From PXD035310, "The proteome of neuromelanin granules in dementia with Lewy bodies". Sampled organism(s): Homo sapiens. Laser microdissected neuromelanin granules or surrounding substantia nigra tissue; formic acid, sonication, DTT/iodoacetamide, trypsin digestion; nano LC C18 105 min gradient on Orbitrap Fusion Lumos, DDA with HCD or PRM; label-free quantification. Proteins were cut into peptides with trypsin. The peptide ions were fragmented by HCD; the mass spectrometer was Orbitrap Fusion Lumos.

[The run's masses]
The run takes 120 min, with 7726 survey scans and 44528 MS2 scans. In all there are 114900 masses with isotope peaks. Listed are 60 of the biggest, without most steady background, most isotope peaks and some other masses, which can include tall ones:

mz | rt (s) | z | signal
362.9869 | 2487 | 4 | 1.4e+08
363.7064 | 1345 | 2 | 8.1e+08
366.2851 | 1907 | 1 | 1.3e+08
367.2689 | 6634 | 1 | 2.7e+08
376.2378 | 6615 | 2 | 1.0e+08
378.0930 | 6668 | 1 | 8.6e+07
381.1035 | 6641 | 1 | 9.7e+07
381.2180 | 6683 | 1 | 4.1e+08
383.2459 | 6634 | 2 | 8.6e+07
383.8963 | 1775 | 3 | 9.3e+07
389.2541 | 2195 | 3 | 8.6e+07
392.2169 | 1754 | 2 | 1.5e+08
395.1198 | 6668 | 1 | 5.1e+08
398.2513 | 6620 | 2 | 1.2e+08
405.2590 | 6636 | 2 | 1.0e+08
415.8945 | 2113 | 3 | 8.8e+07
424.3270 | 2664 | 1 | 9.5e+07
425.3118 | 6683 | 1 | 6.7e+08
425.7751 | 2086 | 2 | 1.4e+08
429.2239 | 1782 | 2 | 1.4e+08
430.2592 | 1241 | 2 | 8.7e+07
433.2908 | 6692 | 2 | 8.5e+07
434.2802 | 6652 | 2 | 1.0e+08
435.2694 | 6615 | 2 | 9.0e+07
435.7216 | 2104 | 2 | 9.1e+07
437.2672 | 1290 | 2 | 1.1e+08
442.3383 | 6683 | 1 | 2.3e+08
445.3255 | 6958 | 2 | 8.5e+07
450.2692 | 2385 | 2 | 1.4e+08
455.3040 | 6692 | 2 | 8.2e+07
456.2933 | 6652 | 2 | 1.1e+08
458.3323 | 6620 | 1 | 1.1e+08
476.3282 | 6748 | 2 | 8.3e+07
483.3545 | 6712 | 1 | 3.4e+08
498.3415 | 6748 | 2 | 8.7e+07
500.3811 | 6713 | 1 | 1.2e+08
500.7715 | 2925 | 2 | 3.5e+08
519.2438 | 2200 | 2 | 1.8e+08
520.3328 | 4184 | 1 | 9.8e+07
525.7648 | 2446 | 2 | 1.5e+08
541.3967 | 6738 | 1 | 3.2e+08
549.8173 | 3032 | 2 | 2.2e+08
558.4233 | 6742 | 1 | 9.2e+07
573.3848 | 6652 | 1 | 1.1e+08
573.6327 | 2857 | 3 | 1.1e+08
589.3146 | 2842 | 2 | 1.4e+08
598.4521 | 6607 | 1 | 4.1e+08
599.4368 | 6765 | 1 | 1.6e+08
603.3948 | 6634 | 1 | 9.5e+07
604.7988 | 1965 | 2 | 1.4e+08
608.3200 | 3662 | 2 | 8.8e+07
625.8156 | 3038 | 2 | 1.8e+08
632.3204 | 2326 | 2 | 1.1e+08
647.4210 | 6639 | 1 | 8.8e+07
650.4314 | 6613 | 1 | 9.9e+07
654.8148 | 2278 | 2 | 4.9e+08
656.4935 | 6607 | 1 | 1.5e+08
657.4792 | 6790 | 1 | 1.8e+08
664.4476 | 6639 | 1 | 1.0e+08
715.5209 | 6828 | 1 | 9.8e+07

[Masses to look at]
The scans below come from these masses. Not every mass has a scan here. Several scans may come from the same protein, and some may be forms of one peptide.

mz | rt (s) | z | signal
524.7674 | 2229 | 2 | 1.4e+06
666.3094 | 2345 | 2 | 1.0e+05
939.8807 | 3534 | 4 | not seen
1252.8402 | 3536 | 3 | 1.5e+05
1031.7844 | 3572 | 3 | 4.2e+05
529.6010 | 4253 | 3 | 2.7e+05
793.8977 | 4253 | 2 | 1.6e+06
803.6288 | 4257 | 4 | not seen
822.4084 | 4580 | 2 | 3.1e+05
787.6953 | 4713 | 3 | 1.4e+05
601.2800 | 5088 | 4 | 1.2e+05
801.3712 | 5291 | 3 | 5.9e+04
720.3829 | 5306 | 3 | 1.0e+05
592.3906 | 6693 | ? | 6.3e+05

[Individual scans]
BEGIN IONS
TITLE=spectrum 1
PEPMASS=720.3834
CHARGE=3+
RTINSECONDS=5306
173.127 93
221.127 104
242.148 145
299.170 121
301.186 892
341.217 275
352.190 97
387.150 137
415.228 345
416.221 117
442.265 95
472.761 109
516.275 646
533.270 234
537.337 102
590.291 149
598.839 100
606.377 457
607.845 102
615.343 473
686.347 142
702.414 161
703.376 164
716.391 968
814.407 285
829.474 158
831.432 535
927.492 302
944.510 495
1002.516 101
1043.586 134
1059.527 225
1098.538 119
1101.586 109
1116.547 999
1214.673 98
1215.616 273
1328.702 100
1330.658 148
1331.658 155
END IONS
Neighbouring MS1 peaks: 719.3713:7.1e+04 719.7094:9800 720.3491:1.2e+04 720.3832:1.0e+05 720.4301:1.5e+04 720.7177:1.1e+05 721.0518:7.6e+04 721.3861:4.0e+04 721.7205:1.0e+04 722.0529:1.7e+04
Proposed peptide: not identified

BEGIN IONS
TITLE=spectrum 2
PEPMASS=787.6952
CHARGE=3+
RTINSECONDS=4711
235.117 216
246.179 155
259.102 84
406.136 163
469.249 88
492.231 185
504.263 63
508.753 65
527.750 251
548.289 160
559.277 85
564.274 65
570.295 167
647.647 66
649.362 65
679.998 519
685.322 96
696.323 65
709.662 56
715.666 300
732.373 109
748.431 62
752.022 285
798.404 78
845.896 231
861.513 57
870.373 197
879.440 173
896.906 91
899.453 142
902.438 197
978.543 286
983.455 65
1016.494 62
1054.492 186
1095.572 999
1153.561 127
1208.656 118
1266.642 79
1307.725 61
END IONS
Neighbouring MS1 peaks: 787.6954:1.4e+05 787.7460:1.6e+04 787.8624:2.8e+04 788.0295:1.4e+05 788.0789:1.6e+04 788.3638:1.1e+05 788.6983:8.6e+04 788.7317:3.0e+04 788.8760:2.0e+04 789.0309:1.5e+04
Proposed peptide: no peptide assigned

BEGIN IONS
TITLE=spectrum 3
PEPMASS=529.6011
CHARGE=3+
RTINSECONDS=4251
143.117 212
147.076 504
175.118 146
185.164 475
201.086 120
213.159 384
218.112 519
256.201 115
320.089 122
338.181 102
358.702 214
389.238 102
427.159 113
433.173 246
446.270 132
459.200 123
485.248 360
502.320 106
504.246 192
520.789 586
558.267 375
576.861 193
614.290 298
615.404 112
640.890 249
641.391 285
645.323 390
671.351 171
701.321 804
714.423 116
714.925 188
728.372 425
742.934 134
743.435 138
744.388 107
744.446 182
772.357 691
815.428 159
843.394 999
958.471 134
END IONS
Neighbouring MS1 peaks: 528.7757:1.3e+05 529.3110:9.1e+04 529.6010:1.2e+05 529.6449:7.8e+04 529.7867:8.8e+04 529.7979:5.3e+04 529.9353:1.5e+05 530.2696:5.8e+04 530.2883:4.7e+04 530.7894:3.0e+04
Proposed peptide: IVIGM[Oxidation]DVAASEFYR (99%)
Source protein: Gamma-enolase (ENO2, P09104)
Explained peaks:
ion	m/z
y7	843.394
y5	701.321
y6	772.357
a2	185.164
b6	645.323
b2	213.159
y3	485.248
y4	614.290
internal IGM[Oxidation]D	433.173
b8	815.428
y1	175.118
internal GM[Oxidation]D	320.089
b7	744.388
y2	338.181

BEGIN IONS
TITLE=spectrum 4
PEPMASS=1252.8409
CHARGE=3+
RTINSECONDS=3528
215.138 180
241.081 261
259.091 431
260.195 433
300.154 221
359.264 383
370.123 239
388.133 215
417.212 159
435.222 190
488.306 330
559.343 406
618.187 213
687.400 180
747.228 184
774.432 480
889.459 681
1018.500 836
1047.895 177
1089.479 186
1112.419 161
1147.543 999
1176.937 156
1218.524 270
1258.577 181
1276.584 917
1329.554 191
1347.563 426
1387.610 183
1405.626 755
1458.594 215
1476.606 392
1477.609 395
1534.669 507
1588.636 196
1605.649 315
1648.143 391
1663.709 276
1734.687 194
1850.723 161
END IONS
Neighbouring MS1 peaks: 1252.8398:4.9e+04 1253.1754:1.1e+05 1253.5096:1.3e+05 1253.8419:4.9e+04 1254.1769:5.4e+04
Proposed peptide: ELGYPREEDEEEEEDDEEEEEEEDSQAEVLK (99%)
Source protein: Protein phosphatase 1 regulatory subunit 1B (PPP1R1B, Q9UD71)
Explained peaks:
ion	m/z
y10	1147.543
y11	1276.584
y9	1018.500
y12	1405.626
y8	889.459
y13	1534.669
y7	774.432
y2	260.195
internal EE	259.091
b11	1347.563
y5	559.343
b12 isotope	1477.609
b12	1476.606
y3	359.264
y4	488.306
b13	1605.649
y14	1663.709
b10	1218.524
internal EE-H2O	241.081
internal EEE-H2O	370.123
b3	300.154
internal EEE	388.133
b12-H2O	1458.594
b14	1734.687
b11-H2O	1329.554
b9	1089.479
y12-H2O	1387.610
y11-H2O	1258.577
y6	687.400
a2	215.138

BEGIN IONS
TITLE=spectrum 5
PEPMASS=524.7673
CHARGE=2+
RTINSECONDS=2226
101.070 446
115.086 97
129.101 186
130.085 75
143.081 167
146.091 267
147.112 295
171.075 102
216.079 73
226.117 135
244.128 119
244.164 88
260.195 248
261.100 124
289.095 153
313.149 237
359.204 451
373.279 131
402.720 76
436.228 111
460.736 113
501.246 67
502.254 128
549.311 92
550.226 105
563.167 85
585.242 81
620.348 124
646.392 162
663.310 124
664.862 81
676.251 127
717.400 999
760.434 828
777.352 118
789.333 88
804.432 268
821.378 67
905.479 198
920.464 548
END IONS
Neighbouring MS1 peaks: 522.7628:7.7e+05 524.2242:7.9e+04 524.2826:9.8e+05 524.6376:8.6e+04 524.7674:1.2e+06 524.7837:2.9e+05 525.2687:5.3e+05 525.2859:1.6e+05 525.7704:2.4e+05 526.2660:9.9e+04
Proposed peptide: [Carbamidomethyl]-AC[Carbamidomethyl]NC[Carbamidomethyl]LLLK (90%)
Source protein: Gamma-enolase (ENO2, P09104) (or a close relative)
Explained peaks:
ion	m/z
y6	760.434
y7	920.464
a1	101.070
y1	147.112
y2	260.195
y1-H2O	129.101
y5	646.392
b2	289.095
y3	373.279
b5	676.251
a2	261.100
y7++	460.736
b6	789.333
b4	563.167
y1-NH3	130.085
internal NC[Carbamidomethyl]LL	501.246

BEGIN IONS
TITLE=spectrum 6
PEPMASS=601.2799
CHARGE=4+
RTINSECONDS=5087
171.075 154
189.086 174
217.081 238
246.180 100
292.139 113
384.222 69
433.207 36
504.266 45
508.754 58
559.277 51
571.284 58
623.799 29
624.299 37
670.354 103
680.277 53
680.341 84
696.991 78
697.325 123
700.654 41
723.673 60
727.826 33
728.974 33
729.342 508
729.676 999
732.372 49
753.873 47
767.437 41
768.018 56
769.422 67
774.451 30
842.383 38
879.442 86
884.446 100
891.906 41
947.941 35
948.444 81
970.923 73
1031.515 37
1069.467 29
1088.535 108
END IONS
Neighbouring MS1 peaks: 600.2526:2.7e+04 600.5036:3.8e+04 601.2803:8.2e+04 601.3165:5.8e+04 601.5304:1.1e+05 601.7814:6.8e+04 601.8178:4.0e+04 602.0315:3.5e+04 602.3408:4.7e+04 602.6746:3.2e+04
Proposed peptide: TDPH[Carbamidomethyl]LC[Carbamidomethyl]DFLETHFLDEEVK (65%); or [Carbamidomethyl]-TDPHLC[Carbamidomethyl]DFLETHFLDEEVK (20%)
The doubt is over which residue is modified.
Source protein: Ferritin light chain (FTL, P02792), if the peptide is right
Explained peaks under the best match:
ion	m/z
y17+++ isotope	729.676
y17+++	729.342
b2	217.081
a2	189.086
y16+++ isotope	697.325
y2	246.180
y7	879.442
y11++	680.341
y16+++	696.991
y8++	508.754
internal PH[Carbamidomethyl]LC[Carbamidomethyl]D	680.277
y9++	559.277
y6	732.372
y12++	753.873
y4	504.266
y10++ isotope	624.299
y15++	947.941
y10++	623.799

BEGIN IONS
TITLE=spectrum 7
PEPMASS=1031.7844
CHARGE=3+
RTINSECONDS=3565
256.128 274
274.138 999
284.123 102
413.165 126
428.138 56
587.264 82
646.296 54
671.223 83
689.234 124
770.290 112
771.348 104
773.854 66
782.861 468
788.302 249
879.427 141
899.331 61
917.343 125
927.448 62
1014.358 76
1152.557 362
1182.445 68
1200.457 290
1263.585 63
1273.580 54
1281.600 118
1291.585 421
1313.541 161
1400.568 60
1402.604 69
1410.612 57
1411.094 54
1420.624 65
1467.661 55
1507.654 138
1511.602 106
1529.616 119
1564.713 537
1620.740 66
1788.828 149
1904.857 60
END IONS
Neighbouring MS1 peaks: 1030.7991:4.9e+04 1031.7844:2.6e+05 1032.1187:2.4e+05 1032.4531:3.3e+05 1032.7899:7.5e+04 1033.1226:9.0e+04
Proposed peptide: DGGSEDQVEDPALSEPGEEPQRPSPSEPGT (90%)
Source protein: Protein phosphatase 1 regulatory subunit 1B (PPP1R1B, Q9UD71)
Explained peaks:
ion	m/z
y3	274.138
y15	1564.713
y15++	782.861
y11	1152.557
b12	1200.457
y3-H2O	256.128
b8	788.302
b13	1313.541
internal EDPA	413.165
b9	917.343
b7	689.234
b15	1529.616
y12	1281.600
b8-H2O	770.290
b15-H2O	1511.602
y8	771.348
internal DPA	284.123
b7-H2O	671.223
y6	587.264
b10-H2O	1014.358
b12-H2O	1182.445
y15-H2O++	773.854
y12-H2O	1263.585
y9	927.448
b9-H2O	899.331
b14	1400.568
b27++	1410.612
b5-H2O	428.138
y14	1467.661

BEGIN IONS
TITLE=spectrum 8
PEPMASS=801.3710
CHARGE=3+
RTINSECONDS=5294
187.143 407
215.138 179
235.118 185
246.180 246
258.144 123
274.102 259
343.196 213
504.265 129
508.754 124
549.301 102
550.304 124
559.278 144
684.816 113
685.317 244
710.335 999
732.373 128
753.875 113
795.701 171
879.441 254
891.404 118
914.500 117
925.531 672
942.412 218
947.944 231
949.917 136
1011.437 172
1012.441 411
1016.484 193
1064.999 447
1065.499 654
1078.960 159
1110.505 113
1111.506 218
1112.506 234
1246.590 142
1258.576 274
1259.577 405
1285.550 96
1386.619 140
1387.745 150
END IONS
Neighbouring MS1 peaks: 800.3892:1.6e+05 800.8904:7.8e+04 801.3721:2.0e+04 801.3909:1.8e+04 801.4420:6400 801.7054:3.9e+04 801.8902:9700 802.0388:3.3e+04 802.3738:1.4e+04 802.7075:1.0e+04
Proposed peptide: [Carbamidomethyl]-TDPHLC[Carbamidomethyl]DFLETHFLDEEVK (50%); or TD[Carbamidomethyl]PHLC[Carbamidomethyl]DFLETHFLDEEVK (15%)
The doubt is over which residue is modified.
Source protein: Ferritin light chain (FTL, P02792), if the peptide is right
Explained peaks under the best match:
ion	m/z
y17+++	710.335
y17++ isotope	1065.499
y17++	1064.999
b2	274.102
y7	879.441
y2	246.180
y15++	947.944
b17++	1078.960
y9++	559.278
y10	1246.590
b15++	949.917
y4	504.265
y6	732.373
y8++	508.754
y14++	891.404
y12++	753.875
b10	1285.550

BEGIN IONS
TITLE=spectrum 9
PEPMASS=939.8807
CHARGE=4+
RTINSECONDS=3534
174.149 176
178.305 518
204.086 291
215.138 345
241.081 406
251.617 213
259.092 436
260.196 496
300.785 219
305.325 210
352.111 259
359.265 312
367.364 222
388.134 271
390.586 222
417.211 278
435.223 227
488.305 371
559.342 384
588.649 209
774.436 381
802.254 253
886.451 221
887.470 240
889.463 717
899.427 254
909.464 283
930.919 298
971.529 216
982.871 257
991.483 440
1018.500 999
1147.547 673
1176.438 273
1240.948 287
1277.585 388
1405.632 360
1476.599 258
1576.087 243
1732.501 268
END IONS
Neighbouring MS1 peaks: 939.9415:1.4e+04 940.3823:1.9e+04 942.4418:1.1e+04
The same neutral mass as scan 4, in a different charge state and at about the same time. Shared peaks include that scan's y3, y4, y5, y7, y8, y9, y10 and y12.
Proposed peptide: ELGYPREEDEEEEEDDEEEEEEEDSQAEVLK (90%)
Source protein: Protein phosphatase 1 regulatory subunit 1B (PPP1R1B, Q9UD71)
Explained peaks:
ion	m/z
y9	1018.500
y8	889.463
y10	1147.547
y2	260.196
internal EE	259.092
internal EE-H2O	241.081
y5	559.342
y7	774.436
y4	488.305
y12	1405.632
a2	215.138
y3	359.265
b20++	1240.948
b19++	1176.438
internal EEE	388.134
b12	1476.599
b16++	982.871

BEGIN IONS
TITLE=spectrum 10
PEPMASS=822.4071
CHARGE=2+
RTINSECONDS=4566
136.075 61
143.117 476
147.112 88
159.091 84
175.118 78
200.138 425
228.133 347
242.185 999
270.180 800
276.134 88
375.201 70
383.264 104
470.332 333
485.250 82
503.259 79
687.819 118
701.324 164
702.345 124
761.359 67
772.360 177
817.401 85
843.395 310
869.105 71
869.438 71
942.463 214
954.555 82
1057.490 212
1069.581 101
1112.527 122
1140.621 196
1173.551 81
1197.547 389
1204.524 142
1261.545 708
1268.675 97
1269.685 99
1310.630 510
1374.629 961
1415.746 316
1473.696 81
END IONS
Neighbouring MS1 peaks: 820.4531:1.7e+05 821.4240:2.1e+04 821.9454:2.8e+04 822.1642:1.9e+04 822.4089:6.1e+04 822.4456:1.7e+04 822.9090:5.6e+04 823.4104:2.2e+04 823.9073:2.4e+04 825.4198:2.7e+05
Against scan 3, the neutral mass is about 57.02 Da heavier. Recurring here: that scan's y1, y3, y5, y6 and y7. Shifted by that mass: scan 3's b2 to 270.180, b6 to 702.345.
Proposed peptide: [Carbamidomethyl]-IVIGM[Oxidation]DVAASEFYR (75%)
Source protein: Gamma-enolase (ENO2, P09104), if the peptide is right
Explained peaks:
ion	m/z
a2	242.185
y12	1374.629
b2	270.180
y11	1261.545
y12-CH4SO	1310.630
a1	143.117
y11-CH4SO	1197.547
y7	843.395
y8	942.463
y9	1057.490
y6	772.360
y5	701.324
y10	1204.524
b6	702.345
y12++	687.819
b3	383.264
y3	485.250
y13	1473.696
y1	175.118
imm Y	136.075

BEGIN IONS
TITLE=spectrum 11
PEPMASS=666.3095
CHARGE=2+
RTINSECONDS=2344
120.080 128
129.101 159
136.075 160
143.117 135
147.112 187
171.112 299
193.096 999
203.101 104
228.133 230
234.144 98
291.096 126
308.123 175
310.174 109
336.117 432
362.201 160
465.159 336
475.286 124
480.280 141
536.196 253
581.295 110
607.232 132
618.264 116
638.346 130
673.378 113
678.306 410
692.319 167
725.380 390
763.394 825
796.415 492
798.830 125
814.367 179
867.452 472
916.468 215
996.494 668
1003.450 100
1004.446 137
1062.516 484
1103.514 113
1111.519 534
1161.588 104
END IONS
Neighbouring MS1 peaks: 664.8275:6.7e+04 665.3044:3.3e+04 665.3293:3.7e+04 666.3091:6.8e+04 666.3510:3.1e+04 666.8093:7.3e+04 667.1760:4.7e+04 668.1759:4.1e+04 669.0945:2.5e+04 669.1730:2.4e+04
Proposed peptide: [Carbamidomethyl]-YDEAASYIQSK (85%)
Source protein: Guanine nucleotide-binding protein G(i) subunit alpha-2 (GNAI2, P04899)
Explained peaks:
ion	m/z
a1	193.096
y9	996.494
y10	1111.519
y7	796.415
y8	867.452
b2	336.117
y6	725.380
b3	465.159
b4	536.196
y1	147.112
a2	308.123
y3	362.201
imm Y	136.075
y1-H2O	129.101
b5	607.232
y5	638.346
y4	475.286
y2	234.144

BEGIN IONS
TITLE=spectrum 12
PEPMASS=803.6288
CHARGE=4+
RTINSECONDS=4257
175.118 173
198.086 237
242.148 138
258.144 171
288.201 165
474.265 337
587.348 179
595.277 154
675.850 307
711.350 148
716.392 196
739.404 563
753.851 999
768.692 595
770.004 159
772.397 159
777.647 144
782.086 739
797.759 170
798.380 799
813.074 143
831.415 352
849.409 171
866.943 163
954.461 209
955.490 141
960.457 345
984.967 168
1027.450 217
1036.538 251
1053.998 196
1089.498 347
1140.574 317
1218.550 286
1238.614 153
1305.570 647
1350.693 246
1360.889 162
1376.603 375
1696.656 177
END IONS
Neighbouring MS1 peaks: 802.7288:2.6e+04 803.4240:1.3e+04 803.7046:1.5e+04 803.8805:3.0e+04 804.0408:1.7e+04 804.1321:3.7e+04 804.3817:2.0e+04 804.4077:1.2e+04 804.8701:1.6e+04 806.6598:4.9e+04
Proposed peptide: [Carbamidomethyl]-IAESHLQSISNLNENQASEEEDELGELR (45%)
Source protein: Protein phosphatase 1 regulatory subunit 1B (PPP1R1B, Q9UD71), if the peptide is right
Explained peaks:
ion	m/z
y11	1305.570
y12	1376.603
y7	831.415
y9	1089.498
y8	960.457
y4	474.265
b12++	675.850
y10	1218.550
b9	1036.538
b12	1350.693
y6	716.392
y5	587.348
y1	175.118
y2	288.201
b5	595.277
b2	242.148

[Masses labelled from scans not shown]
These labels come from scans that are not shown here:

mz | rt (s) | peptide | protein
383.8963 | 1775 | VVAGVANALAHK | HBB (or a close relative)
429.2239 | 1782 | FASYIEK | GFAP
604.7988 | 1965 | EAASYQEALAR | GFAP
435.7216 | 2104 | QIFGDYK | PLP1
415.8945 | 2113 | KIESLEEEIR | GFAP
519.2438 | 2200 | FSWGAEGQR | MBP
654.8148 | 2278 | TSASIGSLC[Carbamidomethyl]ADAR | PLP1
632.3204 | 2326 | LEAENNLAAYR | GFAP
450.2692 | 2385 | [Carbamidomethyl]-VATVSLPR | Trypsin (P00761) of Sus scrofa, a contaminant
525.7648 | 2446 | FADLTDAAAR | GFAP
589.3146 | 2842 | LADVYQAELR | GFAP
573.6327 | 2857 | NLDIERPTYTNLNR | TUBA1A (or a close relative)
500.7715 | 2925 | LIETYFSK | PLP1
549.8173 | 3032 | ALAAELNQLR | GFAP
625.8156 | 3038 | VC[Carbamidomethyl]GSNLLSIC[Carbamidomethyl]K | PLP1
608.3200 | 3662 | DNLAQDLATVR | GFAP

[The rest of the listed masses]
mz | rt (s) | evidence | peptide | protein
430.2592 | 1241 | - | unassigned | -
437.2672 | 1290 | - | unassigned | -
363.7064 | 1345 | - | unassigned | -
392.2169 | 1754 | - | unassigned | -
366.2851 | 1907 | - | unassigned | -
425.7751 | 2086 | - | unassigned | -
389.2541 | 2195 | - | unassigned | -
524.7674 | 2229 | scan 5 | [Carbamidomethyl]-AC[Carbamidomethyl]NC[Carbamidomethyl]LLLK | ENO2 (or a close relative)
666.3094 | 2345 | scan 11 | [Carbamidomethyl]-YDEAASYIQSK | GNAI2
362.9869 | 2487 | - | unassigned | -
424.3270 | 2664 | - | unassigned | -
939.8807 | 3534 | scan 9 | ELGYPREEDEEEEEDDEEEEEEEDSQAEVLK | PPP1R1B
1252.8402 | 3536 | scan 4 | ELGYPREEDEEEEEDDEEEEEEEDSQAEVLK | PPP1R1B
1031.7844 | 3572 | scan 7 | DGGSEDQVEDPALSEPGEEPQRPSPSEPGT | PPP1R1B
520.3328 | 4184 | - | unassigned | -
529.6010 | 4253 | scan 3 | IVIGM[Oxidation]DVAASEFYR | ENO2
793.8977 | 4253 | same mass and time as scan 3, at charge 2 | IVIGM[Oxidation]DVAASEFYR | ENO2
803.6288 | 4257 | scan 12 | [Carbamidomethyl]-IAESHLQSISNLNENQASEEEDELGELR (only a guess) | PPP1R1B, if the peptide is right
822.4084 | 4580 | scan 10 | [Carbamidomethyl]-IVIGM[Oxidation]DVAASEFYR (uncertain) | ENO2, if the peptide is right
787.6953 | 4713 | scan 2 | unassigned | -
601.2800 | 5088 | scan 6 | TDPH[Carbamidomethyl]LC[Carbamidomethyl]DFLETHFLDEEVK (uncertain) | FTL, if the peptide is right
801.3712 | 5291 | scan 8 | [Carbamidomethyl]-TDPHLC[Carbamidomethyl]DFLETHFLDEEVK (uncertain) | FTL, if the peptide is right
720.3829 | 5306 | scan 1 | unassigned | -
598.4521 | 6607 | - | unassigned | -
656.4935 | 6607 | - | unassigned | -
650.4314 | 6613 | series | probably a PEG-type polymer or detergent, one of a series with steps of C2H4O | -
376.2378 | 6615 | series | probably a PEG-type polymer or detergent, one of a series with steps of C2H4O | -
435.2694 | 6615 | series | probably a PEG-type polymer or detergent, one of a series with steps of C2H4O | -
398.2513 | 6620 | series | probably a PEG-type polymer or detergent, one of a series with steps of C2H4O | -
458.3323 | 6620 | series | probably a PEG-type polymer or detergent, one of a series with steps of C2H4O | -
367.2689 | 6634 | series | probably a PEG-type polymer or detergent, one of a series with steps of C2H4O | -
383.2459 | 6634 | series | probably a PEG-type polymer or detergent, one of a series with steps of C2H4O | -
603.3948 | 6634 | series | probably a PEG-type polymer or detergent, one of a series with steps of C2H4O | -
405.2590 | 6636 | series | probably a PEG-type polymer or detergent, one of a series with steps of C2H4O | -
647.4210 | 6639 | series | probably a PEG-type polymer or detergent, one of a series with steps of C2H4O | -
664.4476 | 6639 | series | probably a PEG-type polymer or detergent, one of a series with steps of C2H4O | -
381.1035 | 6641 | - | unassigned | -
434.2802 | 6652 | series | probably a PEG-type polymer or detergent, one of a series with steps of C2H4O | -
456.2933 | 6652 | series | probably a PEG-type polymer or detergent, one of a series with steps of C2H4O | -
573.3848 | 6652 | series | probably a PEG-type polymer or detergent, one of a series with steps of C2H4O | -
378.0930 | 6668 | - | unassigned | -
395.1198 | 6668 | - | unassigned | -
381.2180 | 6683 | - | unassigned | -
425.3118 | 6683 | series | probably a PEG-type polymer or detergent, one of a series with steps of C2H4O | -
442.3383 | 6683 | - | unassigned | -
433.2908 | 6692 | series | probably a PEG-type polymer or detergent, one of a series with steps of C2H4O | -
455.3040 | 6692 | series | probably a PEG-type polymer or detergent, one of a series with steps of C2H4O | -
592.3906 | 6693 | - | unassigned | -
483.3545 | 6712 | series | probably a PEG-type polymer or detergent, one of a series with steps of C2H4O | -
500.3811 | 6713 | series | probably a PEG-type polymer or detergent, one of a series with steps of C2H4O | -
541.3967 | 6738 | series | probably a PEG-type polymer or detergent, one of a series with steps of C2H4O | -
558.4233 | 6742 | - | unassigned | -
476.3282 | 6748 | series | probably a PEG-type polymer or detergent, one of a series with steps of C2H4O | -
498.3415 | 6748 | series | probably a PEG-type polymer or detergent, one of a series with steps of C2H4O | -
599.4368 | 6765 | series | probably a PEG-type polymer or detergent, one of a series with steps of C2H4O | -
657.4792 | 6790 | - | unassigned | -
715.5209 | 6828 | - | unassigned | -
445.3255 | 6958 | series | probably a PEG-type polymer or detergent, one of a series with steps of C2H4O | -

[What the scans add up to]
- Scans 3 and 5: 2 peptides of Gamma-enolase (ENO2, P09104). These scans cover residues 240-253 and 336-343 of its 434 residues. 1 of the peptides could also come from a close relative. Scan 10 may belong here too.
- Scans 4, 7 and 9: 2 peptides of Protein phosphatase 1 regulatory subunit 1B (PPP1R1B, Q9UD71). These scans cover residues 113-143 and 175-204 of its 204 residues. Scan 12 may belong here too.